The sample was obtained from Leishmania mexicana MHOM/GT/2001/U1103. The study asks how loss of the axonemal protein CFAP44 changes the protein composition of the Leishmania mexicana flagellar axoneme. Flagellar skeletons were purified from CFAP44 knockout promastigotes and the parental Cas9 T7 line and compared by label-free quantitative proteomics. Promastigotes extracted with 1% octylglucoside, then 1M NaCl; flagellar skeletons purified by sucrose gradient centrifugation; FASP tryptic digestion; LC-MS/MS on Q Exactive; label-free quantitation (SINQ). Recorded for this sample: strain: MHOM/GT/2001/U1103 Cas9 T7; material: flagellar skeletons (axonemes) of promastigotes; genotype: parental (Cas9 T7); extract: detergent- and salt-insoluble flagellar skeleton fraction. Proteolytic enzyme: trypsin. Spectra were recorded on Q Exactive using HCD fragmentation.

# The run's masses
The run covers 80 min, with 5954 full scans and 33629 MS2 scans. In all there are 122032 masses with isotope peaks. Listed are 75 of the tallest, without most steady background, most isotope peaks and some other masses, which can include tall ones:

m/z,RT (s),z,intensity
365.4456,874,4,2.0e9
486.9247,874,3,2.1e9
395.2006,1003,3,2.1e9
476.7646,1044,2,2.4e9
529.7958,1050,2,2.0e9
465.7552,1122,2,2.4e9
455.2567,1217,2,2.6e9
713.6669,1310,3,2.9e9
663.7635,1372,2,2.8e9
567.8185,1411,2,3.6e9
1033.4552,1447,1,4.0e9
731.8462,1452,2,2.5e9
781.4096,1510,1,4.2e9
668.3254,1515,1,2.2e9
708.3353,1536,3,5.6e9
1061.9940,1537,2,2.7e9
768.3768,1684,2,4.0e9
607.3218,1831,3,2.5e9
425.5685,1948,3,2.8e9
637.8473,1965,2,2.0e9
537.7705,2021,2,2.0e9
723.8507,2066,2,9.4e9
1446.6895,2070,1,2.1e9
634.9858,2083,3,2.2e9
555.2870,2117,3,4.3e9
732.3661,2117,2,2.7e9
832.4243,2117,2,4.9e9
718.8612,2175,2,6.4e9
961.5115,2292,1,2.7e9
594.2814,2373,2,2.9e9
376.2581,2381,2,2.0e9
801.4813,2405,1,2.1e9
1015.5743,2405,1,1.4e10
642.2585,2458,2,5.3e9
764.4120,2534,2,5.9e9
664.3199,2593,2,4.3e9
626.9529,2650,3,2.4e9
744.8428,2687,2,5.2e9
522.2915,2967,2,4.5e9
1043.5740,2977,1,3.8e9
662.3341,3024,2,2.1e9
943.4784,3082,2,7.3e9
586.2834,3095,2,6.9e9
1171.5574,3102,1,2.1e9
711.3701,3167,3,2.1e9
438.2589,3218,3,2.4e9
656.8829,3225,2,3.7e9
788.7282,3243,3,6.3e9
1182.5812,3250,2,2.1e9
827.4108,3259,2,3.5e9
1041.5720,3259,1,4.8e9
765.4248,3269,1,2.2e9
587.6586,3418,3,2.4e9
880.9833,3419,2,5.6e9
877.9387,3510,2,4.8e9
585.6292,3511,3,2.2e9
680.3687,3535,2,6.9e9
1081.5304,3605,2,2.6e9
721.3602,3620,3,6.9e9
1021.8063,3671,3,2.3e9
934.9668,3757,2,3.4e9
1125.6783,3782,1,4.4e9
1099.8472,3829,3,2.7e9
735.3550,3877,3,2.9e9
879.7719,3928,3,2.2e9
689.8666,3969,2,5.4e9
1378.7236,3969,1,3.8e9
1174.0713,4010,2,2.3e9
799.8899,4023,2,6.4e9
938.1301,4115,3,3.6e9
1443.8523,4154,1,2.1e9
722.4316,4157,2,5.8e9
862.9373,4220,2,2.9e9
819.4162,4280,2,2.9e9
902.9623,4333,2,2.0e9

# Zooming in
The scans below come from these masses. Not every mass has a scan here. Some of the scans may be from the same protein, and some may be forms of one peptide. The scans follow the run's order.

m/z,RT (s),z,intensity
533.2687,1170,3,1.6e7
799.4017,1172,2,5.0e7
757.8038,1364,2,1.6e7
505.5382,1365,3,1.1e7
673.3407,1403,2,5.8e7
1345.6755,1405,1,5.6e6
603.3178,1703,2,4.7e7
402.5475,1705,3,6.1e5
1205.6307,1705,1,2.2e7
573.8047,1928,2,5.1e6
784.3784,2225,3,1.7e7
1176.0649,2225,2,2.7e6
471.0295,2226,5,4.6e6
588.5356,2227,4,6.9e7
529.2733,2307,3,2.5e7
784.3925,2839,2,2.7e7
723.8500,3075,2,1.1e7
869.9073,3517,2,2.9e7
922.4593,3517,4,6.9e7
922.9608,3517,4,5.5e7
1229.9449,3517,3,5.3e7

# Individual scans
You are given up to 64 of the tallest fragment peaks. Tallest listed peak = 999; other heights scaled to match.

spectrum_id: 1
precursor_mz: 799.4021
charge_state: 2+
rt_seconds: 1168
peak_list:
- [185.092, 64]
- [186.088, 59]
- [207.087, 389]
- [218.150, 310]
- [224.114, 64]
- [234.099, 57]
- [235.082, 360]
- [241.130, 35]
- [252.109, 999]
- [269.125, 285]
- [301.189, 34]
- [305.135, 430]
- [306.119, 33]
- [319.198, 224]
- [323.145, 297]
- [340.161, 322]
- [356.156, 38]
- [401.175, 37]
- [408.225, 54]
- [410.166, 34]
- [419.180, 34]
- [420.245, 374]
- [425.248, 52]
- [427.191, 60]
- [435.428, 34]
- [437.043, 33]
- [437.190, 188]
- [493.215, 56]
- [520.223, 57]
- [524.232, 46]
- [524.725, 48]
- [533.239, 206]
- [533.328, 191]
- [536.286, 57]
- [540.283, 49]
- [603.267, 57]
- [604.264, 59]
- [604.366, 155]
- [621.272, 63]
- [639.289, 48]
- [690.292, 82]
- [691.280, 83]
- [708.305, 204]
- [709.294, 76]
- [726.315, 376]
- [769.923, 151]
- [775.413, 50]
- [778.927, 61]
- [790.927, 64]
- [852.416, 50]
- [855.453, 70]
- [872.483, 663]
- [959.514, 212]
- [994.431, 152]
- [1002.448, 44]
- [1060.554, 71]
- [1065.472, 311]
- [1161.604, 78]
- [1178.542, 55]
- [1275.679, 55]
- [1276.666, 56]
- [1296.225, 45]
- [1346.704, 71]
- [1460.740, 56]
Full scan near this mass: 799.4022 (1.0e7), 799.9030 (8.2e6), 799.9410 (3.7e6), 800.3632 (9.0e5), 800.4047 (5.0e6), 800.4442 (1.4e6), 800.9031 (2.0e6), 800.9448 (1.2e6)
Likeliest peptide: HNANTTSPGNALTTAK
Confidence: 99%
Fragment annotation: y2 at 218.150; y3 at 319.198; y4 at 420.245; y5 at 533.328; y6 at 604.366; y9 at 872.483; y10 at 959.514; y11 at 1060.554; y12 at 1161.604; y14 at 1346.704; y15 at 1460.740; b2 at 252.109; b3 at 323.145; b4 at 437.190; b6 at 639.289; b7 at 726.315; b10 at 994.431; b11 at 1065.472; b11(2+) at 533.239; b12 at 1178.542; y3-H2O at 301.189; y9-NH3 at 855.453; b2-H2O at 234.099; b2-NH3 at 235.082; b3-H2O at 305.135; b3-NH3 at 306.119; b4-H2O at 419.180; b5-H2O at 520.223; b6-H2O at 621.272; b7-H2O at 708.305; b7-NH3 at 709.294; b11-H2O(2+) at 524.232; b11-NH3(2+) at 524.725; a2 at 224.114; internal-SP at 185.092; internal-NA at 186.088; internal-PGN at 269.125; internal-PGNA at 340.161; internal-SPGN at 356.156; internal-NANT at 401.175

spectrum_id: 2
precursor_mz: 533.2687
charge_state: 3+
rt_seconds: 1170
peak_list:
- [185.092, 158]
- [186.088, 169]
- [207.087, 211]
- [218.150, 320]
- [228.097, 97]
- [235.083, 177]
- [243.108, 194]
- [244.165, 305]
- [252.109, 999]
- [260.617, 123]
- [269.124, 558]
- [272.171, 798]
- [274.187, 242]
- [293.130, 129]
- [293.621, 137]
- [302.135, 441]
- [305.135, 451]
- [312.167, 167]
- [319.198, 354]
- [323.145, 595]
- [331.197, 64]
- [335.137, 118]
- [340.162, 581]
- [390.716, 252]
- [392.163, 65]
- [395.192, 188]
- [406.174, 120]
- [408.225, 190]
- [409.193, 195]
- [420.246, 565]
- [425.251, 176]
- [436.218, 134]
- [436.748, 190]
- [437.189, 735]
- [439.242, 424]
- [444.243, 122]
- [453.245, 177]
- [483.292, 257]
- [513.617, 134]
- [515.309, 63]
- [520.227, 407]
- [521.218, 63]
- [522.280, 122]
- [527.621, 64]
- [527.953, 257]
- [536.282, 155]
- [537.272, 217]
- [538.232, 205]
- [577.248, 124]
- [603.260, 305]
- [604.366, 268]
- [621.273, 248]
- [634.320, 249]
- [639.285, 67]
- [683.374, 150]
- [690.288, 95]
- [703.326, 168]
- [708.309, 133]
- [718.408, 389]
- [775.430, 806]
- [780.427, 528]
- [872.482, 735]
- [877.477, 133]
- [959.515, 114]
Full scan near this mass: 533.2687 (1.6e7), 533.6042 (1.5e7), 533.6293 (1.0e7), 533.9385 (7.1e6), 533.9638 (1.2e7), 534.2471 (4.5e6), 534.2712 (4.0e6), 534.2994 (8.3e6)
Same neutral mass as scan 1, at another charge and at about the same time. Shared peaks include scan 1's b4, b6, y2, y3, y4, y6, y9 and y10.
Likeliest peptide: HNANTTSPGNALTTAK
Confidence: 99%
Fragment annotation: y2 at 218.150; y3 at 319.198; y4 at 420.246; y6 at 604.366; y7 at 718.408; y8 at 775.430; y9 at 872.482; y9(2+) at 436.748; y10 at 959.515; b2 at 252.109; b3 at 323.145; b4 at 437.189; b5 at 538.232; b6 at 639.285; b2-NH3 at 235.083; b3-H2O at 305.135; b5-H2O at 520.227; b5-H2O(2+) at 260.617; b6-H2O at 621.273; b7-H2O at 708.309; a4 at 409.193; internal-SP at 185.092; internal-NA at 186.088; internal-GNA at 243.108; internal-PGN at 269.124; internal-PGNA at 340.162; internal-PGNAL at 453.245

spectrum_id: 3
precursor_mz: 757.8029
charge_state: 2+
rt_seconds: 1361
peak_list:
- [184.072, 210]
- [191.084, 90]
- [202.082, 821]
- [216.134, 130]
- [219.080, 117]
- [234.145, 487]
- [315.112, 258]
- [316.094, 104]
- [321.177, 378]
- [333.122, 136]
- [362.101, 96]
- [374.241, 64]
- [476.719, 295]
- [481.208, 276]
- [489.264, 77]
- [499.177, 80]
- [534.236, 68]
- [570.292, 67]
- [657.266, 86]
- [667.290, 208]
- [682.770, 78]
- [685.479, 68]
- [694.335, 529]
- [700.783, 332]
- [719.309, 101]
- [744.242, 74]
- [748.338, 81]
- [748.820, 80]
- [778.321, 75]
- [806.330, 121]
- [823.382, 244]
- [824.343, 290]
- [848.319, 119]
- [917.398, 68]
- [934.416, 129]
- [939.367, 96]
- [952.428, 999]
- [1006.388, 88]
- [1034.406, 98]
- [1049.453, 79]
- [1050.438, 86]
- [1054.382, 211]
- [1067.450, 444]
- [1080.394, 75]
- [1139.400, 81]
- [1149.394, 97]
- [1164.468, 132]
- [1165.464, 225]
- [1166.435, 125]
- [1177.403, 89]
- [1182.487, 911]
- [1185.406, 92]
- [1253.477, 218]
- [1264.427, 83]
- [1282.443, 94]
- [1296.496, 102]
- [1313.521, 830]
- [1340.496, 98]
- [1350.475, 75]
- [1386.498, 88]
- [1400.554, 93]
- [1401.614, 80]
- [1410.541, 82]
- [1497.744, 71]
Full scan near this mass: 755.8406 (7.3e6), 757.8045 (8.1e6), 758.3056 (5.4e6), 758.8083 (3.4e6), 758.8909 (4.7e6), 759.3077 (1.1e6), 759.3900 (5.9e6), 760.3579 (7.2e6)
Likeliest peptide: NSMDDERWC[+57.0215]SSK
Confidence: 99%
Fragment annotation: y2 at 234.145; y3 at 321.177; y4 at 481.208; y5 at 667.290; y6 at 823.382; y7 at 952.428; y7(2+) at 476.719; y8 at 1067.450; y8(2+) at 534.236; y9 at 1182.487; y10 at 1313.521; y10(2+) at 657.266; y11 at 1400.554; y11(2+) at 700.783; b2 at 202.082; b3 at 333.122; b7 at 848.319; b8 at 1034.406; y2-H2O at 216.134; y7-H2O at 934.416; y8-H2O at 1049.453; y8-NH3 at 1050.438; y9-H2O at 1164.468; y9-NH3 at 1165.464; y10-NH3 at 1296.496; b2-H2O at 184.072; b3-H2O at 315.112; b3-NH3 at 316.094; b9-NH3 at 1177.403; b10-NH3 at 1264.427; b11-H2O at 1350.475; internal-SM-CO at 191.084; internal-SM at 219.080; internal-MDD at 362.101

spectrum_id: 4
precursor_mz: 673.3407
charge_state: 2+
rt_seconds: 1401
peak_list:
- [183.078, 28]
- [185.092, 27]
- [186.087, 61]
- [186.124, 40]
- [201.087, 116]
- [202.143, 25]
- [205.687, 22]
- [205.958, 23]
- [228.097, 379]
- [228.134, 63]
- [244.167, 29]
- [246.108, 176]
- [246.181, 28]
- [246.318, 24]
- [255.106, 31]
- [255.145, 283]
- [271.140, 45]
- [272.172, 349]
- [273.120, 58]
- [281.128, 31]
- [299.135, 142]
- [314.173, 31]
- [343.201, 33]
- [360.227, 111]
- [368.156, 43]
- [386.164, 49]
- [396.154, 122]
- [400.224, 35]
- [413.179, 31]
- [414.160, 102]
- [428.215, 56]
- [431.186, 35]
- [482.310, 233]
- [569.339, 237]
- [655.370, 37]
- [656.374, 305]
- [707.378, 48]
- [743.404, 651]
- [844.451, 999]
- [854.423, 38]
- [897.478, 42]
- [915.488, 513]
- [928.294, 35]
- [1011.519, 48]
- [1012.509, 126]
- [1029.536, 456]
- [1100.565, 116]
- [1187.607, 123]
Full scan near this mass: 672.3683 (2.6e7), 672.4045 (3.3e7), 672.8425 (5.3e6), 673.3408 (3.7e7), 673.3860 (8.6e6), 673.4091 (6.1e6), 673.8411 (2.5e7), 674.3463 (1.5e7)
Likeliest peptide: SASANATSSSPIPR
Confidence: 99%
Fragment annotation: y2 at 272.172; y4 at 482.310; y5 at 569.339; y6 at 656.374; y7 at 743.404; y8 at 844.451; y9 at 915.488; y10 at 1029.536; y11 at 1100.565; y12 at 1187.607; b3 at 246.108; b5 at 431.186; y2-NH3 at 255.145; y9-H2O at 897.478; y10-H2O at 1011.519; y10-NH3 at 1012.509; b3-H2O at 228.097; b4-H2O at 299.135; b5-H2O at 413.179; b5-NH3 at 414.160; internal-SP at 185.092; internal-AN at 186.087; internal-SAN at 273.120

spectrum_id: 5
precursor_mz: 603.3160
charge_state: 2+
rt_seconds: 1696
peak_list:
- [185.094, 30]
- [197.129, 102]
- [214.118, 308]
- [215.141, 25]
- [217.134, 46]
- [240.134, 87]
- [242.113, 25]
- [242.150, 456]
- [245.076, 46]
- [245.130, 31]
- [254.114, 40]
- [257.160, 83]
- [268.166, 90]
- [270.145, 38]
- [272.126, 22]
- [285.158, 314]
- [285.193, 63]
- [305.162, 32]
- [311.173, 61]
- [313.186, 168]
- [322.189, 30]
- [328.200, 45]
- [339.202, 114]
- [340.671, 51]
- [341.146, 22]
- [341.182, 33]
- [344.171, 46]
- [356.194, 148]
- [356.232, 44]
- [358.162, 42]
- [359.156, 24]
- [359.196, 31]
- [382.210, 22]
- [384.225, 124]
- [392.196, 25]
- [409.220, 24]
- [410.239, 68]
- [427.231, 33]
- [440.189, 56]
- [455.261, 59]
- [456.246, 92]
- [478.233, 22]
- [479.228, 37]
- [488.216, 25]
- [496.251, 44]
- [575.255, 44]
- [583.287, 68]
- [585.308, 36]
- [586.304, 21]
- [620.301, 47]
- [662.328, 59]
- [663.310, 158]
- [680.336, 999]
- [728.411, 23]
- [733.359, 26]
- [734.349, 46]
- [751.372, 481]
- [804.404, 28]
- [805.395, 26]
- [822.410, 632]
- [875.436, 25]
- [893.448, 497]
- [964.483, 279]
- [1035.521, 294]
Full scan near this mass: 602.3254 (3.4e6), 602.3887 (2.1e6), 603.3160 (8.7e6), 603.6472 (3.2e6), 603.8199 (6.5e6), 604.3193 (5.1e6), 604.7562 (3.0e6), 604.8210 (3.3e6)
Likeliest peptide: AVAAAAAPSSSFR
Confidence: 99%
Fragment annotation: y2 at 322.189; y3 at 409.220; y4 at 496.251; y5 at 583.287; y6 at 680.336; y6(2+) at 340.671; y7 at 751.372; y8 at 822.410; y9 at 893.448; y10 at 964.483; y11 at 1035.521; b3 at 242.150; b4 at 313.186; b5 at 384.225; b6 at 455.261; y2-NH3 at 305.162; y3-NH3 at 392.196; y4-NH3 at 479.228; y6-H2O at 662.328; y6-NH3 at 663.310; y7-H2O at 733.359; y7-NH3 at 734.349; y8-H2O at 804.404; y9-H2O at 875.436; a4 at 285.193; a5 at 356.232; internal-PS at 185.094; internal-AAA at 214.118; internal-AAP at 240.134; internal-PSS-H2O at 254.114; internal-PSS at 272.126; internal-AAAA at 285.158; internal-AAAP at 311.173; internal-PSSS at 359.156

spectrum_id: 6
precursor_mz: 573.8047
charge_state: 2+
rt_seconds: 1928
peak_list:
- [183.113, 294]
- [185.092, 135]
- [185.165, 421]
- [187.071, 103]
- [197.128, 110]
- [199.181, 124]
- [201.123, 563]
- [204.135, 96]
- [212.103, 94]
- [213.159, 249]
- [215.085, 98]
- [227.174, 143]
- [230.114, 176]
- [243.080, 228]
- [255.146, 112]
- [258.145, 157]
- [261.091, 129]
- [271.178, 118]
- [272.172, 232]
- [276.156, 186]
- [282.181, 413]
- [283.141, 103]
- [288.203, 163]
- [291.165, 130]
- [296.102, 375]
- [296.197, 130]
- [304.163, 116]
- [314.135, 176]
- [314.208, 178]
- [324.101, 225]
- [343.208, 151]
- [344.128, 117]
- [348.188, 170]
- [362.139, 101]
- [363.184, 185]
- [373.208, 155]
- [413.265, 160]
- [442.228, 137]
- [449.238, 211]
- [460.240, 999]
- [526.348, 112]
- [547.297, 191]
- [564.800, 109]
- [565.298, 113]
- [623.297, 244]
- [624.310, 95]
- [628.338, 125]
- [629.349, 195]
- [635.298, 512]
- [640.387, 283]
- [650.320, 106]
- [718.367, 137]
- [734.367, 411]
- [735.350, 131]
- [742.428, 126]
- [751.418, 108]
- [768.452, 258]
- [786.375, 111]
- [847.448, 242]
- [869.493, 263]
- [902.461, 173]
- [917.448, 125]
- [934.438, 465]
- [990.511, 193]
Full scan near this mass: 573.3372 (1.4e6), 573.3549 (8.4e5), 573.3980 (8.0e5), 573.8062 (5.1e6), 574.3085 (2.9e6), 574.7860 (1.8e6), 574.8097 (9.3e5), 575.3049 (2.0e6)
Likeliest peptide: no reliable match

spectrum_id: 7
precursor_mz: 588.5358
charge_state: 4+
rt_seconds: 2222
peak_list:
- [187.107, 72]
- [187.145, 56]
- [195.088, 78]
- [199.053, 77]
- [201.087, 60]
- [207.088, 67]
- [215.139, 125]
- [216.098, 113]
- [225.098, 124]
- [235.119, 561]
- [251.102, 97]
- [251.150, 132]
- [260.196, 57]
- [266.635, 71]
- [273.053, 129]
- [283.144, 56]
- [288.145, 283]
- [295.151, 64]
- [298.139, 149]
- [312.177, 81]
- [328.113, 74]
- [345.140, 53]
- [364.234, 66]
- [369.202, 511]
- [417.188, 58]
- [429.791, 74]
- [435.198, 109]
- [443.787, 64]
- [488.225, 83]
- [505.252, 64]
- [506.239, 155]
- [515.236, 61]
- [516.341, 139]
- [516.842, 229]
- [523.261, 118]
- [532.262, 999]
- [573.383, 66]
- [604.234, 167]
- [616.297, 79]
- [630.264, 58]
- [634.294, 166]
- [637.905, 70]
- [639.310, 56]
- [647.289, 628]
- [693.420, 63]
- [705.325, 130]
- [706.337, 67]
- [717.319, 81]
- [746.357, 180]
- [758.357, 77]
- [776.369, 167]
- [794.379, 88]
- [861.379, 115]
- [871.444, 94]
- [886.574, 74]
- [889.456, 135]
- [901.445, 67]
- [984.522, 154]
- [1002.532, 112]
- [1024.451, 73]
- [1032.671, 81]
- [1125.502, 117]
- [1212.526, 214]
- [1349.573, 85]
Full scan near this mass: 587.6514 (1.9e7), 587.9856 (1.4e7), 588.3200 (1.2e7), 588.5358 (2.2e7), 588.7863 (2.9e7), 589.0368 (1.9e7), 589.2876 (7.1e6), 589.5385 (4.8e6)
Likeliest peptide: HPAEAQAALLHSTYDVDYGHR
Confidence: 99%
Fragment annotation: y2 at 312.177; y3 at 369.202; y4 at 532.262; y4(2+) at 266.635; y5 at 647.289; y6 at 746.357; y7 at 861.379; y8 at 1024.451; y9 at 1125.502; y10 at 1212.526; y11 at 1349.573; y12(3+) at 488.225; y19(3+) at 706.337; b2 at 235.119; b4 at 435.198; b5 at 506.239; b6 at 634.294; b7 at 705.325; b8 at 776.369; b9 at 889.456; b10 at 1002.532; y2-NH3 at 295.151; y4-NH3 at 515.236; y5-NH3 at 630.264; b3-H2O at 288.145; b4-H2O at 417.188; b8-H2O at 758.357; b9-H2O at 871.444; b10-H2O at 984.522; b15-H2O(2+) at 794.379; internal-GH at 195.088; internal-AE at 201.087; internal-HS-H2O at 207.088; internal-HS at 225.098; internal-LH at 251.150; internal-PAE at 298.139; internal-LLH at 364.234

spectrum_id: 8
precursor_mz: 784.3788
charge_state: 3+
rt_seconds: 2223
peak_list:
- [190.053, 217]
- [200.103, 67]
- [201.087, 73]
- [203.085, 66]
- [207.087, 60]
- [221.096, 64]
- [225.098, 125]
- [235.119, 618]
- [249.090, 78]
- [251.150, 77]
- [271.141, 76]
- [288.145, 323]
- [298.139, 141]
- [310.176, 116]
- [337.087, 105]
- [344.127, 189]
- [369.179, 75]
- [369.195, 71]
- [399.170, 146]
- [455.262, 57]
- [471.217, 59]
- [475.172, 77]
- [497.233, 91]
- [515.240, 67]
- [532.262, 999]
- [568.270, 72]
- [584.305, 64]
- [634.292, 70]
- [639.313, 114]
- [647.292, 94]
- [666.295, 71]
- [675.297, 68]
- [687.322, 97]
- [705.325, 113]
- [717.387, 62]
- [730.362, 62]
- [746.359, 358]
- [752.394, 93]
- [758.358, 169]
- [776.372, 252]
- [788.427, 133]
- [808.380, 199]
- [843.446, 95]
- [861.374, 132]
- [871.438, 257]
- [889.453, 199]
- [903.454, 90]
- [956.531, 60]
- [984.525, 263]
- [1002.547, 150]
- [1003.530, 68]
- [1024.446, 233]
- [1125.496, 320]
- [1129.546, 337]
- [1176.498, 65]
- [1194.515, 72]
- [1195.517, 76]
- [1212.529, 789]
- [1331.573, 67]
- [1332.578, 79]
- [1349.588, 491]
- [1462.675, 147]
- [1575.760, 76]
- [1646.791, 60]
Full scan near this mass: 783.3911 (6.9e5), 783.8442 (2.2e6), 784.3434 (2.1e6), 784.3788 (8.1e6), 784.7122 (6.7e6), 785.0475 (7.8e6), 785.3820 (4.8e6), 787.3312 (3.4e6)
The same neutral mass as scan 7, at another charge and at about the same time. The peaks in common include that scan's y4, y5, y6, y7, y8, y9, y10 and y11.
Likeliest peptide: HPAEAQAALLHSTYDVDYGHR
Confidence: 99%
Fragment annotation: y3 at 369.195; y4 at 532.262; y5 at 647.292; y6 at 746.359; y7 at 861.374; y8 at 1024.446; y9 at 1125.496; y10 at 1212.529; y11 at 1349.588; y11(2+) at 675.297; y12 at 1462.675; y13 at 1575.760; y14 at 1646.791; b2 at 235.119; b6 at 634.292; b7 at 705.325; b8 at 776.372; b9 at 889.453; b10 at 1002.547; y4-NH3 at 515.240; y10-H2O at 1194.515; y10-NH3 at 1195.517; y11-H2O at 1331.573; y11-NH3 at 1332.578; y11-H2O(2+) at 666.295; b3-H2O at 288.145; b7-H2O at 687.322; b8-H2O at 758.358; b9-H2O at 871.438; b10-H2O at 984.525; internal-AQ at 200.103; internal-AE at 201.087; internal-HS-H2O at 207.087; internal-HS at 225.098; internal-LH at 251.150; internal-AQA at 271.141; internal-PAE at 298.139; internal-PAEA at 369.179; internal-PAEAQ at 497.233; internal-PAEAQA at 568.270

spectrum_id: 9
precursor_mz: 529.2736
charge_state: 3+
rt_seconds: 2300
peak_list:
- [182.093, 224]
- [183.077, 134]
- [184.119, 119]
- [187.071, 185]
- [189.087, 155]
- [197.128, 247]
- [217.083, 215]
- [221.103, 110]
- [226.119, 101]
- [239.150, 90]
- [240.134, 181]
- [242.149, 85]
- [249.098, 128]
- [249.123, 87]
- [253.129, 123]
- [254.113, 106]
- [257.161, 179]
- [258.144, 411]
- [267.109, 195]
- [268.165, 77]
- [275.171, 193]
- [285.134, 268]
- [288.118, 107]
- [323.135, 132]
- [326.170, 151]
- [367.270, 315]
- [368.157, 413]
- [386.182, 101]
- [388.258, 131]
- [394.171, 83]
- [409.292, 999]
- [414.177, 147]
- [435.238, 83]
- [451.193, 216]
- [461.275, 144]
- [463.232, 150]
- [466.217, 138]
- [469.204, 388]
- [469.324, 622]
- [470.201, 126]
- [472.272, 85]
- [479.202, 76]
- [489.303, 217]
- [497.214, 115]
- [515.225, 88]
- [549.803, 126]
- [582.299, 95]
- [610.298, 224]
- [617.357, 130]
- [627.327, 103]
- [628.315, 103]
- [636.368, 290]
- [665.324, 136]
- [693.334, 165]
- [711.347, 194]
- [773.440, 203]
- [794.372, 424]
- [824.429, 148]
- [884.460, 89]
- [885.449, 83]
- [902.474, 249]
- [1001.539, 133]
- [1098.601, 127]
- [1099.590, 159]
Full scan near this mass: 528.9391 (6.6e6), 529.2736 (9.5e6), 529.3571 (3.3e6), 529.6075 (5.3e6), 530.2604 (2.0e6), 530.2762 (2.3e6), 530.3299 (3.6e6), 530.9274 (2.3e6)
Likeliest peptide: QAADTPVEHFTLQK isolated at M+1
Confidence: 99%
Fragment annotation: y2 at 275.171; y3 at 388.258; y4 at 489.303; y5 at 636.368; y6 at 773.440; y7 at 902.474; y8 at 1001.539; y9 at 1098.601; y9(2+) at 549.803; y2-H2O at 257.161; y2-NH3 at 258.144; y4-NH3 at 472.272; y7-H2O at 884.460; y7-NH3 at 885.449; b2-H2O at 182.093; b2-NH3 at 183.077; b3-H2O at 253.129; b3-NH3 at 254.113; b4-H2O at 368.157; b5-H2O at 469.204; b7-H2O at 665.324; b8-H2O at 794.372; b9-H2O(2+) at 466.217; b13-NH3(2+) at 711.347; internal-ADT at 288.118; internal-PVE at 326.170; internal-HFT at 386.182; internal-EHF at 414.177; internal-PVEH at 463.232; internal-EHFT at 515.225; internal-PVEHF at 610.298

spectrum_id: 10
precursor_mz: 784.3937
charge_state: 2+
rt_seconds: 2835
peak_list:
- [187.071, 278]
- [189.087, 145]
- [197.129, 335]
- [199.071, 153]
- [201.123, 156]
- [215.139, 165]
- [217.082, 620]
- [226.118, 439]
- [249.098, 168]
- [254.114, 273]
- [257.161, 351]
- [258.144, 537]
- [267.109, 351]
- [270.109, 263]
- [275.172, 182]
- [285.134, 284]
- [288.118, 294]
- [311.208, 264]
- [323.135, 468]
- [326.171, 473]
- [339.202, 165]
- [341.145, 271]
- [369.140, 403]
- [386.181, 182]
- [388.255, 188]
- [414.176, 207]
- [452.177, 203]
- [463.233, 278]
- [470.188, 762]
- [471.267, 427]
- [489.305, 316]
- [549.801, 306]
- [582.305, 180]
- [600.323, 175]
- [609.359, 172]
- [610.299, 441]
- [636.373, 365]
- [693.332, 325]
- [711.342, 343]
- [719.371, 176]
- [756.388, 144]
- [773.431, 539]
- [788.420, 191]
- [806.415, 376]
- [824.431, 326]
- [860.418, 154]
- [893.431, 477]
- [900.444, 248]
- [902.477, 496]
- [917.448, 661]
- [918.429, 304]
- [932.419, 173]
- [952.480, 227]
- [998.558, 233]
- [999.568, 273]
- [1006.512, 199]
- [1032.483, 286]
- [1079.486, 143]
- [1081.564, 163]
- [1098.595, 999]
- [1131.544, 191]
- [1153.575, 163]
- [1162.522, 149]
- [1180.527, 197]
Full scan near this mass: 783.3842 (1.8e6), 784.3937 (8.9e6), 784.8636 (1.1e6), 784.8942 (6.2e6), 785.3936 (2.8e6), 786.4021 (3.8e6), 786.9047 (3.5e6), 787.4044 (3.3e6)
Likeliest peptide: [-17.0265]-QAADTPVEHFTLQK
Confidence: 99%
Fragment annotation: y2 at 275.172; y3 at 388.255; y4 at 489.305; y5 at 636.373; y6 at 773.431; y7 at 902.477; y9 at 1098.595; y9(2+) at 549.801; y10(2+) at 600.323; b3 at 254.114; b4 at 369.140; b5 at 470.188; b9 at 932.419; b10 at 1079.486; b11 at 1180.527; b13(2+) at 711.342; y2-H2O at 257.161; y2-NH3 at 258.144; y9-NH3 at 1081.564; b5-H2O at 452.177; b11-H2O at 1162.522; a3 at 226.118; a4 at 341.145; internal-ADT-H2O at 270.109; internal-ADT at 288.118; internal-PVE at 326.171; internal-HFT at 386.181; internal-EHF at 414.176; internal-PVEH at 463.233; internal-PVEHF at 610.299

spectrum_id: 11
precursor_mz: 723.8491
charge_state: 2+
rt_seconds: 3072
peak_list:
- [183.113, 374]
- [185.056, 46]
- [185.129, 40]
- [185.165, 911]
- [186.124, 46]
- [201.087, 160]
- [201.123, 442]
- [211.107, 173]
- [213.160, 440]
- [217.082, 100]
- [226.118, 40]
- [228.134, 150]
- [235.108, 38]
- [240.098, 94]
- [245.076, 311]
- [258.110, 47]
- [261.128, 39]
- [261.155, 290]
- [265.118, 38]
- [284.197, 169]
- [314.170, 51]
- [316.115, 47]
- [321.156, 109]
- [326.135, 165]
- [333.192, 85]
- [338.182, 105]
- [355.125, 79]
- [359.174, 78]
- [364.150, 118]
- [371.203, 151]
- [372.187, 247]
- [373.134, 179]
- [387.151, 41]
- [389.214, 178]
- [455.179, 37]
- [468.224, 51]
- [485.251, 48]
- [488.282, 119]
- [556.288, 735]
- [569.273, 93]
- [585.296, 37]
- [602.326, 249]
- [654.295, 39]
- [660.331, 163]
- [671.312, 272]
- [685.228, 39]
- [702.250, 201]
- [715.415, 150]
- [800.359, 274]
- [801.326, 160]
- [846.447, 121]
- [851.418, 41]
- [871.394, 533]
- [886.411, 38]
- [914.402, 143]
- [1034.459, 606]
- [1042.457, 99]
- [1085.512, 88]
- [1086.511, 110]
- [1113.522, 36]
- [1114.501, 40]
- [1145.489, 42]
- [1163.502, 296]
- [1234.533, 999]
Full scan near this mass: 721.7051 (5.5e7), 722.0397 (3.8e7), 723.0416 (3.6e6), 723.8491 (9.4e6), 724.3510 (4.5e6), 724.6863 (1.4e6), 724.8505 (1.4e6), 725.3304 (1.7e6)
Likeliest peptide: VIAEYAEDAFYR
Confidence: 99%
Fragment annotation: y2 at 338.182; y3 at 485.251; y4 at 556.288; y5 at 671.312; y6 at 800.359; y7 at 871.394; y8 at 1034.459; y9 at 1163.502; y10 at 1234.533; b2 at 213.160; b3 at 284.197; y2-NH3 at 321.156; y3-NH3 at 468.224; y5-NH3 at 654.295; y9-H2O at 1145.489; a2 at 185.165; internal-IA at 185.129; internal-AE at 201.087; internal-ED-CO at 217.082; internal-YA at 235.108; internal-ED at 245.076; internal-IAE at 314.170; internal-AED at 316.115; internal-AEY at 364.150; internal-AEDA at 387.151
Probably co-isolated: EVDEQMLNVQNK (2+, m/z 723.85): y2 at 261.155; y3 at 389.214; y4 at 488.282; y5 at 602.326; y7 at 846.447

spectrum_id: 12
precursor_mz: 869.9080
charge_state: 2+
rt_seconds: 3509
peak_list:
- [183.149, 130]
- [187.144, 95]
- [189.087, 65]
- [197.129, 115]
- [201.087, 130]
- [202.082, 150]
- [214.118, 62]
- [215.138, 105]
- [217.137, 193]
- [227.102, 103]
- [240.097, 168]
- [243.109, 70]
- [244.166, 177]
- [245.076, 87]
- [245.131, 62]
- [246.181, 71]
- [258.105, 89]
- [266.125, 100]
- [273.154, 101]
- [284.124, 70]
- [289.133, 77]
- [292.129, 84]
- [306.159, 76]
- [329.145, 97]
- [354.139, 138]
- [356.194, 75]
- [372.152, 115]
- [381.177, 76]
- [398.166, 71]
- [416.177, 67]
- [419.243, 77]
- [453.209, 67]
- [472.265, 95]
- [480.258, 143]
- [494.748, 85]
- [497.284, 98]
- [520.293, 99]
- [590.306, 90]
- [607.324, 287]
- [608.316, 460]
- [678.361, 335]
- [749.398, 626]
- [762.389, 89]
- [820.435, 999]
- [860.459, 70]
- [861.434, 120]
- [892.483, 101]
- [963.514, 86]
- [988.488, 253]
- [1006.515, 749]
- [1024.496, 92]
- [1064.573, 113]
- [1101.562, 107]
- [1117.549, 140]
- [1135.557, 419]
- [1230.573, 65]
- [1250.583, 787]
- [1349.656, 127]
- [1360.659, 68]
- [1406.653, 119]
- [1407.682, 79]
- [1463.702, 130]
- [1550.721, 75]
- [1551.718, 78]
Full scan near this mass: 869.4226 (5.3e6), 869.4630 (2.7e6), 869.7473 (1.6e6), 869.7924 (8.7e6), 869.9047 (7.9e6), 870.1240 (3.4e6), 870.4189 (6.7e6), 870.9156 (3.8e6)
Likeliest peptide: TSSGGVDEWAAASTLMR
Confidence: 99%
Fragment annotation: y2 at 306.159; y3 at 419.243; y4 at 520.293; y5 at 607.324; y6 at 678.361; y7 at 749.398; y8 at 820.435; y9 at 1006.515; y10 at 1135.557; y11 at 1250.583; y12 at 1349.656; y14 at 1463.702; y15 at 1550.721; b2 at 189.087; y2-NH3 at 289.133; y10-H2O at 1117.549; b3-H2O at 258.105; b5-H2O at 372.152; internal-TL-CO at 187.144; internal-TL-H2O at 197.129; internal-SGG at 202.082; internal-GGV at 214.118; internal-TL at 215.138; internal-LM-CO at 217.137; internal-DE at 245.076; internal-LM at 245.131; internal-GGVD at 329.145; y15 13C at 1551.718

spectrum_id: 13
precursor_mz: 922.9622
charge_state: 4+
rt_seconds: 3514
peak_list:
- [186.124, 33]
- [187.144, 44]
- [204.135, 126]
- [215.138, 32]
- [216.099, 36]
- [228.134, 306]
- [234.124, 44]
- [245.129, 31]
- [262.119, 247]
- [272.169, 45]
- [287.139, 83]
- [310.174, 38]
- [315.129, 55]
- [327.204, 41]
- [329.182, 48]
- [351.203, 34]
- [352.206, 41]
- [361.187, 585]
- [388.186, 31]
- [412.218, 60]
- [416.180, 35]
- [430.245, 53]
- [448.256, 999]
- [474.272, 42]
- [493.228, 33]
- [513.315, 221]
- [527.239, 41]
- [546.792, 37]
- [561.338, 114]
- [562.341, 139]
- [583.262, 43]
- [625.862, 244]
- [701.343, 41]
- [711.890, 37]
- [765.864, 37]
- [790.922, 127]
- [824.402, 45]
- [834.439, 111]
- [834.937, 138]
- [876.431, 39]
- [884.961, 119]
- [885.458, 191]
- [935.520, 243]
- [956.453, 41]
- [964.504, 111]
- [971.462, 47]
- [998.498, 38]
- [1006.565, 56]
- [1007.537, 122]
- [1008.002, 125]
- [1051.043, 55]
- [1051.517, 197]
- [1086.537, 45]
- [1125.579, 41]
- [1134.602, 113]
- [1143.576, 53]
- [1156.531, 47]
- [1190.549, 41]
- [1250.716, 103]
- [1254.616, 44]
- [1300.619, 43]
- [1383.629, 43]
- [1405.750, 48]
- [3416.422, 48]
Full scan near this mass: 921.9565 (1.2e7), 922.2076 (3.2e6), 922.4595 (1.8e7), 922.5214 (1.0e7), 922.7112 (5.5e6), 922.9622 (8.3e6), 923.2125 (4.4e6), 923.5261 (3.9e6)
Likeliest peptide: GVATTNAFGHTGWTLASSSATSSAGDVGAAPWRPLQR isolated at M+3
Confidence: 90%
Fragment annotation: y4 at 513.315; y11 at 1250.716; y11(2+) at 625.862; y13(2+) at 711.890; y15(2+) at 790.922; y16(2+) at 834.439; y17(2+) at 884.961; y21(2+) at 1051.043; y22(2+) at 1086.537; b3 at 228.134; b4 at 329.182; b10 at 956.453; b13 at 1300.619; b14(2+) at 701.343; y7-NH3 at 935.520; y8-NH3 at 1006.565; y10-NH3 at 1134.602; y13-NH3 at 1405.750; y17-NH3(2+) at 876.431; y20-H2O(2+) at 998.498; b5-H2O at 412.218; b6-NH3 at 527.239; b14-H2O at 1383.629; internal-SAG at 216.099; internal-TNA at 287.139; internal-ATTN at 388.186; y16(2+) 13C at 834.937; y17(2+) 13C at 885.458

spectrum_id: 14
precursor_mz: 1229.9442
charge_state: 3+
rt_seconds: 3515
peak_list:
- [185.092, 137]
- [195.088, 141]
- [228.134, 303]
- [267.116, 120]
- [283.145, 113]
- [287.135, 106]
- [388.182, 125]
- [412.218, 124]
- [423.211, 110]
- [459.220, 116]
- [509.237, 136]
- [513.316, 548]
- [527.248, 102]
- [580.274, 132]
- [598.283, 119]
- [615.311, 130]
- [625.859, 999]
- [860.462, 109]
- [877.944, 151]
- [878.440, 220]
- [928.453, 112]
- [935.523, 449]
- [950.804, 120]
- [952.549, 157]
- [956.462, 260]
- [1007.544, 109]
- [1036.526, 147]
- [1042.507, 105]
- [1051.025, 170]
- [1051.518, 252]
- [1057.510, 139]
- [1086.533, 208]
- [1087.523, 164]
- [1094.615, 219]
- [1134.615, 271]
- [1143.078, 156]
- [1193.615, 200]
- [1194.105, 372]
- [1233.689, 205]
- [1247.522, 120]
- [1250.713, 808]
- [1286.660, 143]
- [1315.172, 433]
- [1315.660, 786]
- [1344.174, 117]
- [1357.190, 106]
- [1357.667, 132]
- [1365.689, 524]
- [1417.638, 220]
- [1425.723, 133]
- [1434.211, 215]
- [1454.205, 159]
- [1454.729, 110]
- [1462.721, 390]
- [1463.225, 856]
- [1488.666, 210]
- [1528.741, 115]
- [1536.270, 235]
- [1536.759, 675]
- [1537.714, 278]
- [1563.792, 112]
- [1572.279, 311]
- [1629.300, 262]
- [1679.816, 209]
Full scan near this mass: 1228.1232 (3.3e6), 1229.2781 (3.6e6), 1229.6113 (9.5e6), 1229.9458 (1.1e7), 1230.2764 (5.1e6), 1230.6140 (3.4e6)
Likeliest peptide: GVATTNAFGHTGWTLASSSATSSAGDVGAAPWRPLQR isolated at M+2
Confidence: 90%
Fragment annotation: y4 at 513.316; y7 at 952.549; y9 at 1094.615; y11 at 1250.713; y11(2+) at 625.859; y21(2+) at 1051.025; y22(2+) at 1086.533; y23(2+) at 1143.078; y24(2+) at 1193.615; y25(2+) at 1286.660; y26(2+) at 1315.172; y27(2+) at 1365.689; y28(2+) at 1434.211; y29(2+) at 1462.721; y30(2+) at 1536.270; b3 at 228.134; b7 at 615.311; b10 at 956.462; b11 at 1057.510; y7-NH3 at 935.523; y10-NH3 at 1134.615; y11-NH3 at 1233.689; y15-NH3 at 1563.792; y21-NH3(2+) at 1042.507; y27-NH3(2+) at 1357.190; y28-NH3(2+) at 1425.723; y29-NH3(2+) at 1454.205; b5-H2O at 412.218; b6-NH3 at 527.248; b7-NH3 at 598.283; internal-GH at 195.088; internal-TNA at 287.135; internal-ATTN at 388.182; y21(2+) 13C at 1051.518; y29(2+) 13C at 1463.225; y30(2+) 13C at 1536.759

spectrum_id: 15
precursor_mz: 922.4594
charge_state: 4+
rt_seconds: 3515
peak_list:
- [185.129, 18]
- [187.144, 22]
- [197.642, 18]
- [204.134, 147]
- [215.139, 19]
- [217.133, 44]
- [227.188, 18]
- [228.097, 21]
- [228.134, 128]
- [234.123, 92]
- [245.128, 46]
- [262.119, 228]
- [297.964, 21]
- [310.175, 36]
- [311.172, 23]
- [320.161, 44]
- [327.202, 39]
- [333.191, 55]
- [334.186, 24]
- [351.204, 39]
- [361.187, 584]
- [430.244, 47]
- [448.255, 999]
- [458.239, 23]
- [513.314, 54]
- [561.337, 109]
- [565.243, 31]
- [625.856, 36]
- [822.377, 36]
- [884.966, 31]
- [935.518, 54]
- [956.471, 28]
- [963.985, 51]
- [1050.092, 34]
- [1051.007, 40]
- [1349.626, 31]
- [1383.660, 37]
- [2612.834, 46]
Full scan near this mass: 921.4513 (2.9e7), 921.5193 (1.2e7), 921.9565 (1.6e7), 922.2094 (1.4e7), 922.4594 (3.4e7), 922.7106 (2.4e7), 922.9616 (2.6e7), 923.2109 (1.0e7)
Likeliest peptide: GVATTNAFGHTGWTLASSSATSSAGDVGAAPWRPLQR isolated at M+1
Confidence: 60%
Could also be: something unlisted - 40%
Fragment annotation: y4 at 513.314; y11(2+) at 625.856; y17(2+) at 884.966; y19(2+) at 963.985; y21(2+) at 1051.007; b3 at 228.134; b10 at 956.471; y7-NH3 at 935.518; b4-H2O at 311.172; b14-H2O at 1383.660

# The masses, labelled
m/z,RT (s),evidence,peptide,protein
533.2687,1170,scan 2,HNANTTSPGNALTTAK,Uncharacterized protein (E9AKE3)
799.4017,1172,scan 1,HNANTTSPGNALTTAK,Uncharacterized protein (E9AKE3)
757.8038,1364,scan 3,NSMDDERWC[+57.0215]SSK,Uncharacterized protein (E9AKE3)
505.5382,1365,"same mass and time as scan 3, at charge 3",NSMDDERWC[+57.0215]SSK,Uncharacterized protein (E9AKE3)
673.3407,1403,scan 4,SASANATSSSPIPR,Uncharacterized protein (E9AKE3)
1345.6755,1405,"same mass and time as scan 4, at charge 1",SASANATSSSPIPR,Uncharacterized protein (E9AKE3)
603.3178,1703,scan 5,AVAAAAAPSSSFR,Uncharacterized protein (E9AKE3)
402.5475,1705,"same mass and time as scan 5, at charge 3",AVAAAAAPSSSFR,Uncharacterized protein (E9AKE3)
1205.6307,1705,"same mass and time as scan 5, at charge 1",AVAAAAAPSSSFR,Uncharacterized protein (E9AKE3)
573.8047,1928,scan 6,no label,-
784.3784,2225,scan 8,HPAEAQAALLHSTYDVDYGHR,Uncharacterized protein (E9AKE3)
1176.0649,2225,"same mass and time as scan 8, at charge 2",HPAEAQAALLHSTYDVDYGHR,Uncharacterized protein (E9AKE3)
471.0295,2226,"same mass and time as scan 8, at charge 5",HPAEAQAALLHSTYDVDYGHR,Uncharacterized protein (E9AKE3)
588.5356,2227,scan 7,HPAEAQAALLHSTYDVDYGHR,Uncharacterized protein (E9AKE3)
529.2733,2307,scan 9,QAADTPVEHFTLQK isolated at M+1,Uncharacterized protein (E9AKE3)
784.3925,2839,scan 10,[-17.0265]-QAADTPVEHFTLQK,Uncharacterized protein (E9AKE3)
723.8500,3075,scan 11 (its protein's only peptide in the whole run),VIAEYAEDAFYR,Band 7 domain-containing protein (E9AS80) (rests on one peptide)
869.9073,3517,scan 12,TSSGGVDEWAAASTLMR,Uncharacterized protein (E9AKE3)
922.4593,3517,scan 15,GVATTNAFGHTGWTLASSSATSSAGDVGAAPWRPLQR isolated at M+1 (uncertain),"Uncharacterized protein (E9AKE3), if the peptide is right"
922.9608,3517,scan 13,GVATTNAFGHTGWTLASSSATSSAGDVGAAPWRPLQR isolated at M+3,Uncharacterized protein (E9AKE3)
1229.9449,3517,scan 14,GVATTNAFGHTGWTLASSSATSSAGDVGAAPWRPLQR isolated at M+2,Uncharacterized protein (E9AKE3)

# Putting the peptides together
- Scans 1, 2, 3, 4, 5, 7, 8, 9, 10, 12, 13 and 14: 8 peptides of Uncharacterized protein (LMXM_05_0370, E9AKE3). These scans cover residues 62-82, 89-105, 109-124, 211-223, 232-245, 252-288 and 295-320 of its 327 residues. Scan 15 may belong here too.